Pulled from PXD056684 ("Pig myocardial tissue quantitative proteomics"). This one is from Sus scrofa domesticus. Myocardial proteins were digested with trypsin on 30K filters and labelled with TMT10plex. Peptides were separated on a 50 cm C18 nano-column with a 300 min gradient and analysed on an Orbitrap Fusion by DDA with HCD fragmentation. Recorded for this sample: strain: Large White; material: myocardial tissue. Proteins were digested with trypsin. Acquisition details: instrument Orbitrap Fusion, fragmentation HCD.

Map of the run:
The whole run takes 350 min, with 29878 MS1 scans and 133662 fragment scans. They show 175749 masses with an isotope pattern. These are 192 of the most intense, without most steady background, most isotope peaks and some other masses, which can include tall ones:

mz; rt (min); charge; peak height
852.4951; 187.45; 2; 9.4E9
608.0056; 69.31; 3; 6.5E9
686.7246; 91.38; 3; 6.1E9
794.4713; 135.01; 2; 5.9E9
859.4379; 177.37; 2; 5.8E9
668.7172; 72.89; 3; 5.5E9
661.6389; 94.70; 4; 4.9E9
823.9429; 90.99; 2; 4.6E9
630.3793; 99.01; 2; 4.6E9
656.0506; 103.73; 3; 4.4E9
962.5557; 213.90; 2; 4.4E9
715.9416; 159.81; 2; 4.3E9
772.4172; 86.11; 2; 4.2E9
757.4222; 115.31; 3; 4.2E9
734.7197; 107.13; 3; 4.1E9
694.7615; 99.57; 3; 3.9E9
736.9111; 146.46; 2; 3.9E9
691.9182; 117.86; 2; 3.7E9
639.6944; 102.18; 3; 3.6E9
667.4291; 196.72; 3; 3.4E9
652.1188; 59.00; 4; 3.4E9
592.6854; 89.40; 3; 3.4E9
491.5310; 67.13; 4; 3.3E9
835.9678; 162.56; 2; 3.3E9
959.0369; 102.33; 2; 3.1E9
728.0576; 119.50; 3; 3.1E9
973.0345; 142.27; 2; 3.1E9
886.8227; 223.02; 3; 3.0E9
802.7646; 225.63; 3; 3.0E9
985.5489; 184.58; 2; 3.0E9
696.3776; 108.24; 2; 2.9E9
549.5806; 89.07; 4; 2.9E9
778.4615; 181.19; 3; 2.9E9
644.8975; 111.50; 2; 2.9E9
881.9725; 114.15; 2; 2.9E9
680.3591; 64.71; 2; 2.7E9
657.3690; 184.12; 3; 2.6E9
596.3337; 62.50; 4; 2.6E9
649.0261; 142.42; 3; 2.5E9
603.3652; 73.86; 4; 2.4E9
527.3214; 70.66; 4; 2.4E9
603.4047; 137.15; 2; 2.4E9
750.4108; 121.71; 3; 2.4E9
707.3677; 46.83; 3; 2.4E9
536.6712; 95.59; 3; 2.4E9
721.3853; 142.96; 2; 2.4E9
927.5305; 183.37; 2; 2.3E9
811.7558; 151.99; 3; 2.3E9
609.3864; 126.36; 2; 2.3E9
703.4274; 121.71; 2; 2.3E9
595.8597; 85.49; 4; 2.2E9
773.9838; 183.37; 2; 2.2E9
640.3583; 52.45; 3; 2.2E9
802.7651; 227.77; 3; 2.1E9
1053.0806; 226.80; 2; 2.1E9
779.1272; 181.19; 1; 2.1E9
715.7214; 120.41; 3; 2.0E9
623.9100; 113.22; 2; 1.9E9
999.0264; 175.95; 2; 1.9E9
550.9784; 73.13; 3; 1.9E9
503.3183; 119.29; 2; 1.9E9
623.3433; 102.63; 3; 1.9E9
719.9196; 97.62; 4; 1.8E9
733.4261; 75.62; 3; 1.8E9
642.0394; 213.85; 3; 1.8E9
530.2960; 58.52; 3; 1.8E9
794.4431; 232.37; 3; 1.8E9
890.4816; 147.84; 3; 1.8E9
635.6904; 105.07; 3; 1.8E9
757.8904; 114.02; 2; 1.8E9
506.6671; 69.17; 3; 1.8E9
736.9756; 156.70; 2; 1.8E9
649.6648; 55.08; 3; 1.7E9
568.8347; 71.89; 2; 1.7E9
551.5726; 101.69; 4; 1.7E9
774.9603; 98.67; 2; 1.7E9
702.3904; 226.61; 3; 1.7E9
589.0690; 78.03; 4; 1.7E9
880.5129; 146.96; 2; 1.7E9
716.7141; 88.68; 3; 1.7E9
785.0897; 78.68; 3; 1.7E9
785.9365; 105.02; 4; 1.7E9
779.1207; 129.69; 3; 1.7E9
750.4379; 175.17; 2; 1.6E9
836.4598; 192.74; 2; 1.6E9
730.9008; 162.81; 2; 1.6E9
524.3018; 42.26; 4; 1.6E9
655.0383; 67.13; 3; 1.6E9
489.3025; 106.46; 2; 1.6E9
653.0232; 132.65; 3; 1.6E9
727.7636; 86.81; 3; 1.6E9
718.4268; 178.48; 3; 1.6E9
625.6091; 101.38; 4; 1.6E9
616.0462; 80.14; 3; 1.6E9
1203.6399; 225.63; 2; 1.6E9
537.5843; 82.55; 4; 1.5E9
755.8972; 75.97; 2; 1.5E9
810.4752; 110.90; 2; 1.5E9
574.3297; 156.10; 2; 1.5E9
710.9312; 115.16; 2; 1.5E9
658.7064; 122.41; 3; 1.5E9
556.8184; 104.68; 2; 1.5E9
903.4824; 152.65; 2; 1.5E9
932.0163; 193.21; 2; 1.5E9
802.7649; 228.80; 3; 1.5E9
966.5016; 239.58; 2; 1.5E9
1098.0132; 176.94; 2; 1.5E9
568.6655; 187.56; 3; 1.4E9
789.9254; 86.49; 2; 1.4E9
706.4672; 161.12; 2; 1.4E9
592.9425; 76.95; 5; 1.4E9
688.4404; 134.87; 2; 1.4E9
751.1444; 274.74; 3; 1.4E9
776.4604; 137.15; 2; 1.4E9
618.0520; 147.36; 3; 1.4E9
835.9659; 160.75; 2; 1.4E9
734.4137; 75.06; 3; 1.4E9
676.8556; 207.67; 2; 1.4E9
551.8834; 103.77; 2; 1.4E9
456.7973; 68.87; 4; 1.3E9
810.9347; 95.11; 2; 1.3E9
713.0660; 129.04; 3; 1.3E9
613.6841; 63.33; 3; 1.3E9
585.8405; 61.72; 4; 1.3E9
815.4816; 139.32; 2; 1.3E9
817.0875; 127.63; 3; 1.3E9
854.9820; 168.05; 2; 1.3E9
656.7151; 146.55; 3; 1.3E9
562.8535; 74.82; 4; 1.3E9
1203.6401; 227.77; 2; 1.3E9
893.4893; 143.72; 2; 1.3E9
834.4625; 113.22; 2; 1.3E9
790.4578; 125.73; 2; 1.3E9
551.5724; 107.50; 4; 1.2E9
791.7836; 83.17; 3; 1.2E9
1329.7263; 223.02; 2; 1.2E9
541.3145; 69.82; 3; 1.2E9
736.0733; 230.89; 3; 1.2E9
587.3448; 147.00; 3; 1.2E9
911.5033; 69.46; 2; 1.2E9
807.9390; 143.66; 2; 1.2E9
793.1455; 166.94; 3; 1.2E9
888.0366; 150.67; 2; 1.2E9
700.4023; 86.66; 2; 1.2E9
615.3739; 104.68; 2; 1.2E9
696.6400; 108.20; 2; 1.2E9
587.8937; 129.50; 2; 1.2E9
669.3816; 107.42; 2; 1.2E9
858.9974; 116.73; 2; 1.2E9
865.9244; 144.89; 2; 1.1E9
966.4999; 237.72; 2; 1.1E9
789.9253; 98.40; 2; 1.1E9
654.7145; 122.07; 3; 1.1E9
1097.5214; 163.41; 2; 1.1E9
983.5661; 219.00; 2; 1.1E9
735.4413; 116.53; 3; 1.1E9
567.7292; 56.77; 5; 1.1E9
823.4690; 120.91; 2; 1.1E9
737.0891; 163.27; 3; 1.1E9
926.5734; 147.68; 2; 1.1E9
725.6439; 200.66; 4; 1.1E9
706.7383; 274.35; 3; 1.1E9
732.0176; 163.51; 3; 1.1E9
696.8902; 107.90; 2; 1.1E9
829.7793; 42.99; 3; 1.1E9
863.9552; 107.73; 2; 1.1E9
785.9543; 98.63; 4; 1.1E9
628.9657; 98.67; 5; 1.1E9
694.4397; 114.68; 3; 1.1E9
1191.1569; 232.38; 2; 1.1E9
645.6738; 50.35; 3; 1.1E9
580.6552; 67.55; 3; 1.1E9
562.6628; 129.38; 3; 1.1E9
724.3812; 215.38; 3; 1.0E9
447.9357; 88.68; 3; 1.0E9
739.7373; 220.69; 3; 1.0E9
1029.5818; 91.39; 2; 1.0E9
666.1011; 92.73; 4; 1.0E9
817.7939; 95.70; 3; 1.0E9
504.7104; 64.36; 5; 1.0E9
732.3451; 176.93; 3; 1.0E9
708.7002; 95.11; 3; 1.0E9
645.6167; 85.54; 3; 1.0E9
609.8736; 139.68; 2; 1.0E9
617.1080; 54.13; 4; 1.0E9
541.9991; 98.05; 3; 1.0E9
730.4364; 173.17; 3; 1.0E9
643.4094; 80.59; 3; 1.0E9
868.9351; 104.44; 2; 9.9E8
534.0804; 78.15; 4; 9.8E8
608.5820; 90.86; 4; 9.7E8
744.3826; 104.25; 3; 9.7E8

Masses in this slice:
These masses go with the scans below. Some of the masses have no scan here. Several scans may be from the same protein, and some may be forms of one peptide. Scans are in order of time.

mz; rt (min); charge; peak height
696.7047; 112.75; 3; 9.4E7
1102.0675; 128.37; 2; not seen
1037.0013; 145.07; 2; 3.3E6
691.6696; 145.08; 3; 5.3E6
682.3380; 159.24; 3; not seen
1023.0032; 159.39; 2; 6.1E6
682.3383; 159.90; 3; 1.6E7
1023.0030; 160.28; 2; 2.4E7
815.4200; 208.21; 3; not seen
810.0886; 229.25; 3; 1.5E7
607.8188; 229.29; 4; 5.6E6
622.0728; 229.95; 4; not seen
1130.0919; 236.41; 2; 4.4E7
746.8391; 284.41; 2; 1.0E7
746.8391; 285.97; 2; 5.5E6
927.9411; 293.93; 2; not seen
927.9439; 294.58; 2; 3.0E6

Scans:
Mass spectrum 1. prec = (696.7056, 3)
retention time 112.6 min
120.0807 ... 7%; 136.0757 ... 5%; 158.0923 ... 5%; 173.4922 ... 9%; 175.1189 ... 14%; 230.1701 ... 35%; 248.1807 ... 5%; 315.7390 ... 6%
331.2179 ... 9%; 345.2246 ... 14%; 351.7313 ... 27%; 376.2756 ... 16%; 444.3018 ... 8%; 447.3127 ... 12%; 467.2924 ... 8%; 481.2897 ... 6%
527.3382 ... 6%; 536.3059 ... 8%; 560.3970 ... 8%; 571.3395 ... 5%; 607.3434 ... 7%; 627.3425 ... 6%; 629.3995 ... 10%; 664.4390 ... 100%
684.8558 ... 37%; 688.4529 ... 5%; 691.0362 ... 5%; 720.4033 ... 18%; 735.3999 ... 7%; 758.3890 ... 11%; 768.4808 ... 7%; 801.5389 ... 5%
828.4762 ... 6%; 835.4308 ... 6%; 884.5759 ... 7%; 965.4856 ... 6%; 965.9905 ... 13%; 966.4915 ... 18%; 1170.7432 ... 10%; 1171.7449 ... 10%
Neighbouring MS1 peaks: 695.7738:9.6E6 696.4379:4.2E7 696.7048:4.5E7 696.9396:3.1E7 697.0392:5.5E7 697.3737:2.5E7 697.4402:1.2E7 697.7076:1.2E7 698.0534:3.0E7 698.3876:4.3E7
First choice: [+229.1629]-K[+229.1629]DTGTYEDFVEGLR
Match probability: 99%
Runners-up: none close
Protein: Myosin light chain 3 (MYL3, A0A8D1E7N7)
Fragment annotation: 120.0807 (imm. F), 136.0757 (imm. Y), 158.0923 (y1-NH3), 175.1189 (y1), 230.1701 (cleaved tag), 345.2246 (y3), 351.7313 (b2^2+), 481.2897 (b5^2+), 627.3425 (b7^2+), 684.8558 (b8^2+), 691.0362 (precursor-NH3^3+), 720.4033 (y6), 758.3890 (b9^2+), 835.4308 (y7)

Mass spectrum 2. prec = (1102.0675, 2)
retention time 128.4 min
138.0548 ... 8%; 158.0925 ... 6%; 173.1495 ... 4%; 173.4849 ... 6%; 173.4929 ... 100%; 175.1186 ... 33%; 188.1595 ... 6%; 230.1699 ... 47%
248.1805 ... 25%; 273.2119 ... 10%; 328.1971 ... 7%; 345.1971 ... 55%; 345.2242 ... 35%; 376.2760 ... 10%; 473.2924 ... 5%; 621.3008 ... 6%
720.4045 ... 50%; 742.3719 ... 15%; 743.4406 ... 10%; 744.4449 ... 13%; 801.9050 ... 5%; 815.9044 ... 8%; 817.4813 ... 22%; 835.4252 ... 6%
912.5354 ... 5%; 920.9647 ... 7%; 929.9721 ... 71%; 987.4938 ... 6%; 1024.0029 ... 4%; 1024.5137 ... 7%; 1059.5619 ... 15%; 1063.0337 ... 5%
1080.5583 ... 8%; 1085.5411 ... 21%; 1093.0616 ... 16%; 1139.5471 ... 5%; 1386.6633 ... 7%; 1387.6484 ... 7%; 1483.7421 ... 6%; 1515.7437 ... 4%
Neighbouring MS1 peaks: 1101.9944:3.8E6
Relative to scan 1, the neutral mass is about 115.03 Da heavier. Recurring here: that scan's y1, y3, y6 and y7. Shifted by that mass, divided by the ion's charge: that scan's b8^2+ to 742.3719 (b9^2+ here), b9^2+ to 815.9044 (b10^2+ here).
First choice: [+229.1629]-N[+0.9840]K[+229.1629]DTGTYEDFVEGLR
Match probability: 99%
Runners-up: none close
Protein: Myosin light chain 3 (MYL3, A0A8D1E7N7)
Fragment annotation: 158.0925 (y1-NH3), 175.1186 (y1), 230.1699 (cleaved tag), 328.1971 (y3-NH3), 345.1971 (b1), 345.2242 (y3), 473.2924 (int K[+229.1629]D), 720.4045 (y6), 742.3719 (b9^2+), 815.9044 (b10^2+), 817.4813 (b3), 835.4252 (y7), 920.9647 (b12-H2O^2+), 929.9721 (b12^2+), 1059.5619 (b6-NH3), 1093.0616 (precursor-H2O^2+), 1386.6633 (y12), 1483.7421 (b9)

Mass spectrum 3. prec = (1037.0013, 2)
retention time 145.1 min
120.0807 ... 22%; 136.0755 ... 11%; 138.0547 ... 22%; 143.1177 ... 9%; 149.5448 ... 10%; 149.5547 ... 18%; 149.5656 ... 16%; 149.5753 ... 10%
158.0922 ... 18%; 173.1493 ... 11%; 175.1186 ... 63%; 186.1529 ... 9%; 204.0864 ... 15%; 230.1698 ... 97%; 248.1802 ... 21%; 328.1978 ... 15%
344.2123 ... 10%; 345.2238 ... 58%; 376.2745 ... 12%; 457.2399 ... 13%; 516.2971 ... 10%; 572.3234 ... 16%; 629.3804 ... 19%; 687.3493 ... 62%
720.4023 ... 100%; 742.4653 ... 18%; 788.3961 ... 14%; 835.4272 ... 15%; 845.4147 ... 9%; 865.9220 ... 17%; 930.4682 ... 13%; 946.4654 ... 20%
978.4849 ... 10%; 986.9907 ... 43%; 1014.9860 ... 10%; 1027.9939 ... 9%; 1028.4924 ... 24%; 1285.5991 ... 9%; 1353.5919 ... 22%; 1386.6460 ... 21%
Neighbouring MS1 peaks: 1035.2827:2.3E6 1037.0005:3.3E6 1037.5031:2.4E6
Compared with scan 1, this peptide measures about 15.11 Da lighter. Shared peaks include that scan's y1, y3, y6 and y7.
First choice: [+229.1629]-NK[+100.0160]DTGTYEDFVEGLR
Match probability: 90%
Runners-up: none close
Protein: Myosin light chain 3 (MYL3, A0A8D1E7N7)
Fragment annotation: 120.0807 (imm. F), 136.0755 (imm. Y), 158.0922 (y1-NH3), 175.1186 (y1), 230.1698 (cleaved tag), 328.1978 (y3-NH3), 344.2123 (b1), 345.2238 (y3), 457.2399 (y4-NH3), 572.3234 (b2), 687.3493 (b3), 720.4023 (y6), 788.3961 (b4), 835.4272 (y7), 845.4147 (b5), 946.4654 (b6), 1027.9939 (precursor-H2O^2+), 1028.4924 (precursor-NH3^2+), 1285.5991 (y11), 1353.5919 (b9), 1386.6460 (y12)

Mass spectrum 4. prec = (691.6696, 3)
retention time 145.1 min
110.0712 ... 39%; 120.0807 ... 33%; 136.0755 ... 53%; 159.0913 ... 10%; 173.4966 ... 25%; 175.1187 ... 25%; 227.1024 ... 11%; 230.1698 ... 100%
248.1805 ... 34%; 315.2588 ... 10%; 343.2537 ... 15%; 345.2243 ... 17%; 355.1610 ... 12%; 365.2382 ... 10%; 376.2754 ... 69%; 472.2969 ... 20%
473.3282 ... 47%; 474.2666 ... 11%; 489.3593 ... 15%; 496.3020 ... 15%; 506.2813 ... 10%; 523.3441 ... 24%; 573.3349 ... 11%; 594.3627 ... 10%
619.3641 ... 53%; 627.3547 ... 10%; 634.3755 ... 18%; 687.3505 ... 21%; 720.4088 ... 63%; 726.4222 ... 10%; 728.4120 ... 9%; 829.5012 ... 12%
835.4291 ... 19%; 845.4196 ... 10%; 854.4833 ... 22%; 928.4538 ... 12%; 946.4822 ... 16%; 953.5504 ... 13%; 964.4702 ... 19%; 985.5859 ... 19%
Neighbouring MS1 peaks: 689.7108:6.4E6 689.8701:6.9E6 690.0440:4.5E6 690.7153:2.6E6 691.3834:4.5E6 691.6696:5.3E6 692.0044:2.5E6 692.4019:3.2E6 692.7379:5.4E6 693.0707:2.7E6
Same neutral mass as scan 3, at another charge and at about the same time. Shared peaks include scan 3's b3, b5, y1, y3, y6 and y7.
First choice: [+229.1629]-NK[+100.0160]DTGTYEDFVEGLR
Match probability: 90%
Runners-up: none close
Protein: Myosin light chain 3 (MYL3, A0A8D1E7N7)
Fragment annotation: 120.0807 (imm. F), 136.0755 (imm. Y), 175.1187 (y1), 230.1698 (cleaved tag), 345.2243 (y3), 474.2666 (y4), 573.3349 (y5), 687.3505 (b3), 720.4088 (y6), 835.4291 (y7), 845.4196 (b5), 928.4538 (b6-H2O), 964.4702 (y8)

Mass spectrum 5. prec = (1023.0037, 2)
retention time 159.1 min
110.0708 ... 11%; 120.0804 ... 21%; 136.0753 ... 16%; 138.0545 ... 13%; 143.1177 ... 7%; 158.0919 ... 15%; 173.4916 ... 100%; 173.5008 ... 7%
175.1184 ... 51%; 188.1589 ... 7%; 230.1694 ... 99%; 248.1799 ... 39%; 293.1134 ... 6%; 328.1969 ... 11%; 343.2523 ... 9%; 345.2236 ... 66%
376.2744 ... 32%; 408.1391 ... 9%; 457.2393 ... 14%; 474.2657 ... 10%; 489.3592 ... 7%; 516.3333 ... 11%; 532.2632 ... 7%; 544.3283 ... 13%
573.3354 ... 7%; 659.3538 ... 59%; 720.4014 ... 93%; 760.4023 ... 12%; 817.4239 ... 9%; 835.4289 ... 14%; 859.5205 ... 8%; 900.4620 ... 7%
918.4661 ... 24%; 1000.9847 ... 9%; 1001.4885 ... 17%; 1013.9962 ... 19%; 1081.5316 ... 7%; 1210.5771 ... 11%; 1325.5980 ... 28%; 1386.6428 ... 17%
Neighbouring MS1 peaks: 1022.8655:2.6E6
Against scan 4, this peptide measures about 27.99 Da lighter. The peaks in common include that scan's y1, y3, y4, y5, y6 and y7. Moved by the same mass: scan 4's b3 to 659.3538, b5 to 817.4239.
First choice: [+229.1629]-NK[+72.0211]DTGTYEDFVEGLR
Match probability: 75%
Runners-up: none close
Protein: Myosin light chain 3 (MYL3, A0A8D1E7N7), if the peptide is right
Fragment annotation: 120.0804 (imm. F), 136.0753 (imm. Y), 158.0919 (y1-NH3), 175.1184 (y1), 230.1694 (cleaved tag), 293.1134 (int YE), 328.1969 (y3-NH3), 345.2236 (y3), 408.1391 (int YED), 457.2393 (y4-NH3), 474.2657 (y4), 516.3333 (a2), 532.2632 (b7-H2O^2+), 544.3283 (b2), 573.3354 (y5), 659.3538 (b3), 720.4014 (y6), 760.4023 (b4), 817.4239 (b5), 835.4289 (y7), 900.4620 (b6-H2O), 918.4661 (b6), 1013.9962 (precursor-H2O^2+), 1081.5316 (b7), 1210.5771 (b8), 1325.5980 (b9), 1386.6428 (y12)

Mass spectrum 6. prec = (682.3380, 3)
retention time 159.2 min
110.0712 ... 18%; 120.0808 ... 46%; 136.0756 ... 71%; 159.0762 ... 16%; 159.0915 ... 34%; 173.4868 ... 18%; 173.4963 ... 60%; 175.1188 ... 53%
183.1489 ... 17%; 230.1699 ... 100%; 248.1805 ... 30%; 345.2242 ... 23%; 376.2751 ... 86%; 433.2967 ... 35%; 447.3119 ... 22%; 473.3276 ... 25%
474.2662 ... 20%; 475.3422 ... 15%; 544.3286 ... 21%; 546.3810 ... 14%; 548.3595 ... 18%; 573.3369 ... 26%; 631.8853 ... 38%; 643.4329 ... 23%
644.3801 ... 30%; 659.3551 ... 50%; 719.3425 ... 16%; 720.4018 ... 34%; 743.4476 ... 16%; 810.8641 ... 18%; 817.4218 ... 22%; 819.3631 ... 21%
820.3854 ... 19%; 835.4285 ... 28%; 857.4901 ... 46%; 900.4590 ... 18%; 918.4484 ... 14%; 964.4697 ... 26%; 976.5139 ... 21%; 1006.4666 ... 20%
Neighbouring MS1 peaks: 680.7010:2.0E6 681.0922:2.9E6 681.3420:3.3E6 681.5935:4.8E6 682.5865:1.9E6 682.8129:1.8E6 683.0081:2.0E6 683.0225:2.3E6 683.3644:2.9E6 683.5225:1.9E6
Against scan 4, the neutral mass is about 27.99 Da lighter. The peaks in common include scan 4's y1, y3, y4, y5, y6, y7 and y8. Shifted by that mass: that scan's b3 to 659.3551, b5 to 817.4218.
First choice: [+229.1629]-NK[+72.0211]DTGTYEDFVEGLR
Match probability: 75%
Runners-up: none close
Protein: Myosin light chain 3 (MYL3, A0A8D1E7N7), if the peptide is right
Fragment annotation: 120.0808 (imm. F), 136.0756 (imm. Y), 175.1188 (y1), 230.1699 (cleaved tag), 345.2242 (y3), 474.2662 (y4), 544.3286 (b2), 573.3369 (y5), 659.3551 (b3), 720.4018 (y6), 817.4218 (b5), 835.4285 (y7), 900.4590 (b6-H2O), 964.4697 (y8)

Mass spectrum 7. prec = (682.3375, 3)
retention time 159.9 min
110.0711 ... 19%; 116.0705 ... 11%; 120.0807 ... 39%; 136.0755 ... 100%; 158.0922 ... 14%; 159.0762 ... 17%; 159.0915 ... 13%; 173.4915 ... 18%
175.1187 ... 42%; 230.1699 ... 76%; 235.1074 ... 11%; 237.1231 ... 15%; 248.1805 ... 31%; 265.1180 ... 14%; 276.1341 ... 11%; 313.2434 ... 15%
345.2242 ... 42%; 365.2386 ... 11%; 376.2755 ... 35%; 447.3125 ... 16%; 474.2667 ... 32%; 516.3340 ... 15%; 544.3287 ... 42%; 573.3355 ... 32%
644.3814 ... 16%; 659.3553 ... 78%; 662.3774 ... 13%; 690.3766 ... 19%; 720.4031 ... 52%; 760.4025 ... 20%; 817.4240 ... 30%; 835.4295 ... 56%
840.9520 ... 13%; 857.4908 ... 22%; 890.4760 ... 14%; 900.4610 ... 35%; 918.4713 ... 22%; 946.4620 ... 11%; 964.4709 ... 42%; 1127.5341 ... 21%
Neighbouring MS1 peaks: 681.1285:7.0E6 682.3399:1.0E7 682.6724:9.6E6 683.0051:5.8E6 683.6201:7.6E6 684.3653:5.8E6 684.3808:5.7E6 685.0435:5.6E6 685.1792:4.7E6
Against scan 4, this peptide measures about 28.00 Da lighter. Shared peaks include that scan's y1, y3, y4, y5, y6, y7 and y8. Moved by the same mass: scan 4's b3 to 659.3553, b5 to 817.4240.
First choice: [+229.1629]-NK[+72.0211]DTGTYEDFVEGLR
Match probability: 75%
Runners-up: none close
Protein: Myosin light chain 3 (MYL3, A0A8D1E7N7), if the peptide is right
Fragment annotation: 120.0807 (imm. F), 136.0755 (imm. Y), 158.0922 (y1-NH3), 159.0762 (int TG), 175.1187 (y1), 230.1699 (cleaved tag), 237.1231 (int TY-CO), 265.1180 (int TY), 345.2242 (y3), 474.2667 (y4), 516.3340 (a2), 544.3287 (b2), 573.3355 (y5), 659.3553 (b3), 720.4031 (y6), 760.4025 (b4), 817.4240 (b5), 835.4295 (y7), 890.4760 (a6), 900.4610 (b6-H2O), 918.4713 (b6), 946.4620 (y8-H2O), 964.4709 (y8), 1127.5341 (y9)

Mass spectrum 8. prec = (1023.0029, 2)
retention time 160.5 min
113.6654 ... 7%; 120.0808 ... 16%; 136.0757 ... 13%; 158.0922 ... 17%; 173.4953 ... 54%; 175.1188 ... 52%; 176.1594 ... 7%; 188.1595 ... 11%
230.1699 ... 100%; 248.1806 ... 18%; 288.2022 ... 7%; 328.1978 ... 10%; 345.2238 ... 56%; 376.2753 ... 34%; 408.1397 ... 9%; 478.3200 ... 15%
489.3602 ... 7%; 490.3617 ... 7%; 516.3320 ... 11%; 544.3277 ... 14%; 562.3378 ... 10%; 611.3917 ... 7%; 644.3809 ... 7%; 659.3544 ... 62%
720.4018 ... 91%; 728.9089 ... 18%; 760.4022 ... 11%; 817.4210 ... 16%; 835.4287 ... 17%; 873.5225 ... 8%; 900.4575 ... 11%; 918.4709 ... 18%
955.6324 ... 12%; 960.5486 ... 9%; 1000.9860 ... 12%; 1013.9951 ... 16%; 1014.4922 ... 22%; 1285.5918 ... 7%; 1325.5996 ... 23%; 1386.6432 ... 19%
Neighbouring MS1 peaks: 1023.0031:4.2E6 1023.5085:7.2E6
Relative to scan 4, the neutral mass is about 28.00 Da lighter. The peaks in common include that scan's y1, y3, y6 and y7. Shifted by that mass: that scan's b3 to 659.3544, b5 to 817.4210.
First choice: [+229.1629]-NK[+72.0211]DTGTYEDFVEGLR
Match probability: 75%
Runners-up: none close
Protein: Myosin light chain 3 (MYL3, A0A8D1E7N7), if the peptide is right
Fragment annotation: 120.0808 (imm. F), 136.0757 (imm. Y), 158.0922 (y1-NH3), 175.1188 (y1), 230.1699 (cleaved tag), 288.2022 (y2), 328.1978 (y3-NH3), 345.2238 (y3), 408.1397 (int YED), 516.3320 (a2), 544.3277 (b2), 659.3544 (b3), 720.4018 (y6), 760.4022 (b4), 817.4210 (b5), 835.4287 (y7), 900.4575 (b6-H2O), 918.4709 (b6), 1013.9951 (precursor-H2O^2+), 1014.4922 (precursor-NH3^2+), 1285.5918 (y11), 1325.5996 (b9), 1386.6432 (y12)

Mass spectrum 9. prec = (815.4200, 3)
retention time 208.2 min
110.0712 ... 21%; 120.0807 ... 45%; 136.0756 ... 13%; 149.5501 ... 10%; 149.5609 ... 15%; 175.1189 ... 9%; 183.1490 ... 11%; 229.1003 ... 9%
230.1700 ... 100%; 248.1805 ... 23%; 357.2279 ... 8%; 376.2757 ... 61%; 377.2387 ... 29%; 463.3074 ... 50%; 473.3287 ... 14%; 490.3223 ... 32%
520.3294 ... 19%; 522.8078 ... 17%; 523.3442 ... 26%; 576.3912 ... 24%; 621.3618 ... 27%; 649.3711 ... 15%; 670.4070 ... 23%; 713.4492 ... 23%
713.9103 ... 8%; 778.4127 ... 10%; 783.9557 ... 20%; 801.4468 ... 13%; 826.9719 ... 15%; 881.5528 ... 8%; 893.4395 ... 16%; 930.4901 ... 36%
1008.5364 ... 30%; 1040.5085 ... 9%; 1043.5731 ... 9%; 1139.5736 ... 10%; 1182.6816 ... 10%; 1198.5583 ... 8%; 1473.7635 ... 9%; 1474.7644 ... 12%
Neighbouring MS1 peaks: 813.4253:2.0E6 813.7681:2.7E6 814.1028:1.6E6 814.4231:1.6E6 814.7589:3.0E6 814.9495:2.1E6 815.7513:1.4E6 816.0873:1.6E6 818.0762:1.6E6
First choice: [+229.1629]-M[+15.9949]M[+15.9949]DFDTFLPMLQHISK[+229.1629]
Match probability: 85%
Runners-up: none close
Protein: Myosin light chain 3 (MYL3, A0A8D1E7N7)
Fragment annotation: 110.0712 (imm. H), 120.0807 (imm. F), 230.1700 (cleaved tag), 357.2279 (y4^2+), 376.2757 (y1), 463.3074 (y2), 576.3912 (y3), 713.4492 (y4), 1182.6816 (y8), 1198.5583 (b8-CH4SO)

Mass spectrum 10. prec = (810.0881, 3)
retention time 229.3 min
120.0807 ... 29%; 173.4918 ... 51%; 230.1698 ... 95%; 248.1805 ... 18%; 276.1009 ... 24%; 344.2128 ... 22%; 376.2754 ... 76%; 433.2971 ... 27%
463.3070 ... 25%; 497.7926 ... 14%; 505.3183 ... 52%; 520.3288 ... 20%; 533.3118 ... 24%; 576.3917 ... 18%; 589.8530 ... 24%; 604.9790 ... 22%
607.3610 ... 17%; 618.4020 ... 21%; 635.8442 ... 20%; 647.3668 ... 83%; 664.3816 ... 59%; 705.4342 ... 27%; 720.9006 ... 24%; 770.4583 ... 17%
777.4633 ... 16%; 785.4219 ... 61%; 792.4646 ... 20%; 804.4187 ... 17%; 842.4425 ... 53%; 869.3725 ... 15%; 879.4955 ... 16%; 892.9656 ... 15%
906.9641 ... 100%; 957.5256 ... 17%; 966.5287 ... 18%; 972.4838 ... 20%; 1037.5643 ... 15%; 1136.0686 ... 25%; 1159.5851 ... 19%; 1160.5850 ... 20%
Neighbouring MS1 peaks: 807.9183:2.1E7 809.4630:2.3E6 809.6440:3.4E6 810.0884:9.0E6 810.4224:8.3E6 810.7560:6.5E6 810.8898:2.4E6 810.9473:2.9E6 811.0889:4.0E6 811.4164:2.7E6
Against scan 9, the neutral mass is about 16.00 Da lighter. Recurring here: that scan's y1, y2 and y3.
First choice: [+229.1629]-MMDFDTFLPM[+15.9949]LQHISK[+229.1629]
Match probability: 85%
Runners-up: none close
Protein: Myosin light chain 3 (MYL3, A0A8D1E7N7)
Fragment annotation: 120.0807 (imm. F), 230.1698 (cleaved tag), 376.2754 (y1), 463.3070 (y2), 576.3917 (y3), 804.4187 (precursor-NH3^3+), 869.3725 (b5)

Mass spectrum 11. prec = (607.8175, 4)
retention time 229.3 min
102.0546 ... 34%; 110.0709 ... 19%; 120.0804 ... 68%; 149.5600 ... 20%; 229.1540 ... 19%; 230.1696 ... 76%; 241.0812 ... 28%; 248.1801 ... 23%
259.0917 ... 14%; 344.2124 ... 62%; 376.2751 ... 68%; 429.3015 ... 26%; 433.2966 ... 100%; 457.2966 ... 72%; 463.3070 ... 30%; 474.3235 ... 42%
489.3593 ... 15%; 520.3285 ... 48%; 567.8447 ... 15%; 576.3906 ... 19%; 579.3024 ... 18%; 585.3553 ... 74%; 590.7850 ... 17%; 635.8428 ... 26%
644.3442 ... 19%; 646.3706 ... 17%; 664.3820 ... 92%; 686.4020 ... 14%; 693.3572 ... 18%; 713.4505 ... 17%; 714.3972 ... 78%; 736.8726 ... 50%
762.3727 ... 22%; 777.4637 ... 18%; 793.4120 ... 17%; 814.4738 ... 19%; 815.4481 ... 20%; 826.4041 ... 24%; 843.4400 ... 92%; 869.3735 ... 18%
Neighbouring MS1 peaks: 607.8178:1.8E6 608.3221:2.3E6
The same neutral mass as scan 10, in a different charge state and at about the same time. Shared peaks include scan 10's b5, y1, y2 and y3.
First choice: [+229.1629]-MMDFDTFLPM[+15.9949]LQHISK[+229.1629]
Match probability: 80%
Runners-up: [+229.1629]-MM[+15.9949]DFDTFLPMLQHISK[+229.1629], 5%
Protein: Myosin light chain 3 (MYL3, A0A8D1E7N7)
Fragment annotation (top candidate): 110.0709 (imm. H), 120.0804 (imm. F), 230.1696 (cleaved tag), 376.2751 (y1), 463.3070 (y2), 576.3906 (y3), 713.4505 (y4), 869.3735 (b5)

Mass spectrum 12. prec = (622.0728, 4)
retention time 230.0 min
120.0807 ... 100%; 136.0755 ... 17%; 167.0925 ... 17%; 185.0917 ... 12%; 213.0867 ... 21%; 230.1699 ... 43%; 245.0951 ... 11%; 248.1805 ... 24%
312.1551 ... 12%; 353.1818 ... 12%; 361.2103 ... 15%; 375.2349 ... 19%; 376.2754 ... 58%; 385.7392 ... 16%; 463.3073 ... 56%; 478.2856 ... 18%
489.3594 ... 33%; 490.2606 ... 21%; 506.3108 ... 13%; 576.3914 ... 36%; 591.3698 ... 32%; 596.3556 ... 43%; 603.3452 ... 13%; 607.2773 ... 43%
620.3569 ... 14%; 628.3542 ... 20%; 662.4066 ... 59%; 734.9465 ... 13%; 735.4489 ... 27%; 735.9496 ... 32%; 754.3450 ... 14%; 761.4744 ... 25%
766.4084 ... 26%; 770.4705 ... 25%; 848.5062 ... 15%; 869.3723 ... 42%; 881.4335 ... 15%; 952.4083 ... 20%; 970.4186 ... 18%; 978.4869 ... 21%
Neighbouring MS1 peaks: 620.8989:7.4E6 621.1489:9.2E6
Against scan 9, this peptide measures about 41.02 Da heavier. The peaks in common include scan 9's y1, y2 and y3.
First choice: [+229.1629]-MMDFDTFLPM[+15.9949]LQH[+57.0215]ISK[+229.1629]
Match probability: 80%
Runners-up: [+229.1629]-MMDFDTFLP[+15.9949]MLQH[+57.0215]ISK[+229.1629], 10%
Protein: Myosin light chain 3 (MYL3, A0A8D1E7N7)
Fragment annotation (top candidate): 120.0807 (imm. F), 230.1699 (cleaved tag), 245.0951 (int PM[+15.9949]), 361.2103 (b1), 376.2754 (y1), 385.7392 (y4^2+), 463.3073 (y2), 506.3108 (y6^2+), 576.3914 (y3), 596.3556 (y8-CH4SO^2+), 607.2773 (b3), 628.3542 (y8^2+), 754.3450 (b4), 770.4705 (y4), 869.3723 (b5), 952.4083 (b6-H2O), 970.4186 (b6)

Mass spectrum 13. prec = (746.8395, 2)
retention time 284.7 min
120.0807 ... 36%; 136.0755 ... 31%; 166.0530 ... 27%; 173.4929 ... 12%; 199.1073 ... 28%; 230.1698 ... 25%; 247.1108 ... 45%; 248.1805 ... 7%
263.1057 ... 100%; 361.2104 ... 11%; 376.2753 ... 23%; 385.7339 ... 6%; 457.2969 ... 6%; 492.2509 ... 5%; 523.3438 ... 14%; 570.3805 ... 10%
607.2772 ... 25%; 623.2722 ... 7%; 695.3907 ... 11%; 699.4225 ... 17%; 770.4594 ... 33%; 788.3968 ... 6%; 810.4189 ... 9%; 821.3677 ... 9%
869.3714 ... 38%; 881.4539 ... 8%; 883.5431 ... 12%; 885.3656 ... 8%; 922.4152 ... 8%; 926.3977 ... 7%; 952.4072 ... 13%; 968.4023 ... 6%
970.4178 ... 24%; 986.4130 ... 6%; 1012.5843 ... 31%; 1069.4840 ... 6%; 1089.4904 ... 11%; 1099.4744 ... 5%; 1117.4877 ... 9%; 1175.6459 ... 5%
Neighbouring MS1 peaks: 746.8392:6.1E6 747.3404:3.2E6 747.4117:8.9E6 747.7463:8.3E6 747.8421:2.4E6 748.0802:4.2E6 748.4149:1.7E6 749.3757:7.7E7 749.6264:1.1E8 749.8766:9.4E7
First choice: [+229.1629]-MMDFDTFLPM[+15.9949]
Match probability: 98%
Runners-up: none close
Protein: Myosin light chain 3 (MYL3, A0A8D1E7N7)
Fragment annotation: 120.0807 (imm. F), 166.0530 (y1), 199.1073 (y2-CH4SO), 230.1698 (cleaved tag), 263.1057 (y2), 361.2104 (b1), 492.2509 (b2), 607.2772 (b3), 869.3714 (b5), 952.4072 (b6-H2O), 970.4178 (b6), 1089.4904 (a7), 1099.4744 (b7-H2O), 1117.4877 (b7)

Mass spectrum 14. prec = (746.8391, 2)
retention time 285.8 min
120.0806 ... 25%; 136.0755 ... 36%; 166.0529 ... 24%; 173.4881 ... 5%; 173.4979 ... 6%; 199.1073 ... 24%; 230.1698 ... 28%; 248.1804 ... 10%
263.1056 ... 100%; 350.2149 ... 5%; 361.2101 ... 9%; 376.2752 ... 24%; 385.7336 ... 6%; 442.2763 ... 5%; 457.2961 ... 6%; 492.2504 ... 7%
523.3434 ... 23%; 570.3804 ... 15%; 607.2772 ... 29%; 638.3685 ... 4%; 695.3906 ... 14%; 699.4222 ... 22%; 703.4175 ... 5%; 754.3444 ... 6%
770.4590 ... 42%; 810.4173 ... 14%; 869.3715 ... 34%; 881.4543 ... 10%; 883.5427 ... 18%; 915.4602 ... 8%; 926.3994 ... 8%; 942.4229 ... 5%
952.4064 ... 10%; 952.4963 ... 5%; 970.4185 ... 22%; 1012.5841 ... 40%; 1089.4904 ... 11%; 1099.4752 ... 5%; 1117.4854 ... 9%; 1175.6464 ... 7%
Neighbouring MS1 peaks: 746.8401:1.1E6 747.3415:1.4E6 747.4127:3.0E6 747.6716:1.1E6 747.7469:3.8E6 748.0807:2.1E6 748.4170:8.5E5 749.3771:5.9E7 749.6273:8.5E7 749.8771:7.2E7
Same precursor as scan 13. The peaks in common include scan 13's b1, b2, b3, b5, b6, b7, y1 and y2.
First choice: [+229.1629]-MMDFDTFLPM[+15.9949]
Match probability: 98%
Runners-up: none close
Protein: Myosin light chain 3 (MYL3, A0A8D1E7N7)
Fragment annotation: 120.0806 (imm. F), 166.0529 (y1), 199.1073 (y2-CH4SO), 230.1698 (cleaved tag), 263.1056 (y2), 361.2101 (b1), 492.2504 (b2), 607.2772 (b3), 754.3444 (b4), 869.3715 (b5), 942.4229 (a6), 952.4064 (b6-H2O), 970.4185 (b6), 1089.4904 (a7), 1099.4752 (b7-H2O), 1117.4854 (b7)

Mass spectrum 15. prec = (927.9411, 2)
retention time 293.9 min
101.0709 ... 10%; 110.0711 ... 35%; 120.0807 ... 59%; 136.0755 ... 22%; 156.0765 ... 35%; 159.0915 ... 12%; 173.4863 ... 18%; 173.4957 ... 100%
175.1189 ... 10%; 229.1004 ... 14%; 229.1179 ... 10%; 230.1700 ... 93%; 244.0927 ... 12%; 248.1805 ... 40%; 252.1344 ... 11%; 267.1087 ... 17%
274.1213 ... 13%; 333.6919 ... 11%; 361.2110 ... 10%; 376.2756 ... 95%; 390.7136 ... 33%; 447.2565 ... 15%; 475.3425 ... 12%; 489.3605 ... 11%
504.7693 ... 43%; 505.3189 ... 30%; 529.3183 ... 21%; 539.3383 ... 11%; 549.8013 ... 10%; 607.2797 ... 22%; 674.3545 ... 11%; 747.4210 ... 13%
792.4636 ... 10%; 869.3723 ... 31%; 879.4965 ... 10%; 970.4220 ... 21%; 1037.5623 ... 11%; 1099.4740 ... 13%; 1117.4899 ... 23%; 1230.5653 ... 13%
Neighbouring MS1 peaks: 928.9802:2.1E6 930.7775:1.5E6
Relative to scan 13, this peptide measures about 362.20 Da heavier. Shared peaks include scan 13's b1, b3, b5, b6 and b7.
First choice: [+229.1629]-MMDFDTFLPMLQH
Match probability: 99%
Runners-up: none close
Protein: Myosin light chain 3 (MYL3, A0A8D1E7N7)
Fragment annotation: 101.0709 (imm. Q), 110.0711 (imm. H), 120.0807 (imm. F), 156.0765 (y1), 230.1700 (cleaved tag), 267.1087 (y2-NH3), 361.2110 (b1), 607.2797 (b3), 869.3723 (b5), 970.4220 (b6), 1099.4740 (b7-H2O), 1117.4899 (b7), 1230.5653 (b8)

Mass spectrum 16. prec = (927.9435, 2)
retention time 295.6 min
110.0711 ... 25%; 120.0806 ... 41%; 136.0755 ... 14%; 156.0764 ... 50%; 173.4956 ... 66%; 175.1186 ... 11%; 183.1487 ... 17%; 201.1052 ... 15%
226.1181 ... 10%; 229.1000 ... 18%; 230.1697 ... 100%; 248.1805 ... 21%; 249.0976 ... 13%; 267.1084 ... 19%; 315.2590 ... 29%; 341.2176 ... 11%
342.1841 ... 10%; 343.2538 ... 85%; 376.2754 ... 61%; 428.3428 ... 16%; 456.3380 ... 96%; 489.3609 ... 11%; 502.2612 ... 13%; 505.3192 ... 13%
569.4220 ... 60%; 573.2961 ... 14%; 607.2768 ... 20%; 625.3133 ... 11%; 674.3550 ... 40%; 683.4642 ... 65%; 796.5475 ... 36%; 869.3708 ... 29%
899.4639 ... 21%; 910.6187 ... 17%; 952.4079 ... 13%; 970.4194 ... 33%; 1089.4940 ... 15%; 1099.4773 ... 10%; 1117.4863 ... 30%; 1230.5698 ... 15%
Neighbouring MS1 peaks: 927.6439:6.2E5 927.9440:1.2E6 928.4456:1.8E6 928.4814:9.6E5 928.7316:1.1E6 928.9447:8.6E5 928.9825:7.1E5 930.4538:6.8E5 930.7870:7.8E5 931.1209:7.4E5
The same precursor as scan 15, but 2 min later. Shared peaks include scan 15's b3, b5, b6, b7, b8 and y1.
First choice: [+229.1629]-MMDFDTFLPMLQH
Match probability: 99%
Runners-up: none close
Protein: Myosin light chain 3 (MYL3, A0A8D1E7N7)
Fragment annotation: 110.0711 (imm. H), 120.0806 (imm. F), 156.0764 (y1), 230.1697 (cleaved tag), 267.1084 (y2-NH3), 342.1841 (int LPM), 607.2768 (b3), 625.3133 (y5), 869.3708 (b5), 952.4079 (b6-H2O), 970.4194 (b6), 1089.4940 (a7), 1099.4773 (b7-H2O), 1117.4863 (b7), 1230.5698 (b8)

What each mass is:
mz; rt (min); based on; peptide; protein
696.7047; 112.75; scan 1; [+229.1629]-K[+229.1629]DTGTYEDFVEGLR; MYL3
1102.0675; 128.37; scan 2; [+229.1629]-N[+0.9840]K[+229.1629]DTGTYEDFVEGLR; MYL3
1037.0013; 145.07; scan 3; [+229.1629]-NK[+100.0160]DTGTYEDFVEGLR; MYL3
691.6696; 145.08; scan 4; [+229.1629]-NK[+100.0160]DTGTYEDFVEGLR; MYL3
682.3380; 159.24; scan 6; [+229.1629]-NK[+72.0211]DTGTYEDFVEGLR (uncertain); MYL3, if the peptide is right
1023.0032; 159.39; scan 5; [+229.1629]-NK[+72.0211]DTGTYEDFVEGLR (uncertain); MYL3, if the peptide is right
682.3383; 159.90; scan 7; [+229.1629]-NK[+72.0211]DTGTYEDFVEGLR (uncertain); MYL3, if the peptide is right
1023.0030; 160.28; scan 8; [+229.1629]-NK[+72.0211]DTGTYEDFVEGLR (uncertain); MYL3, if the peptide is right
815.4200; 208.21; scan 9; [+229.1629]-M[+15.9949]M[+15.9949]DFDTFLPMLQHISK[+229.1629]; MYL3
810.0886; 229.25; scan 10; [+229.1629]-MMDFDTFLPM[+15.9949]LQHISK[+229.1629]; MYL3
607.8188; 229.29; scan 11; [+229.1629]-MMDFDTFLPM[+15.9949]LQHISK[+229.1629] (site uncertain); MYL3
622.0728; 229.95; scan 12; [+229.1629]-MMDFDTFLPM[+15.9949]LQH[+57.0215]ISK[+229.1629] (site uncertain); MYL3
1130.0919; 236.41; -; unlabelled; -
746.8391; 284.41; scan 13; [+229.1629]-MMDFDTFLPM[+15.9949]; MYL3
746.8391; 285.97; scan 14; [+229.1629]-MMDFDTFLPM[+15.9949]; MYL3
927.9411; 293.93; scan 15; [+229.1629]-MMDFDTFLPMLQH; MYL3
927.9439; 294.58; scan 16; [+229.1629]-MMDFDTFLPMLQH; MYL3

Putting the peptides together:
- Scans 1, 2, 3, 4, 9, 10, 11, 12, 13, 14, 15 and 16: 5 peptides of Myosin light chain 3 (MYL3, A0A8D1E7N7). These scans cover residues 151-181 of its 238 residues. Scans 5, 6, 7 and 8 may belong here too.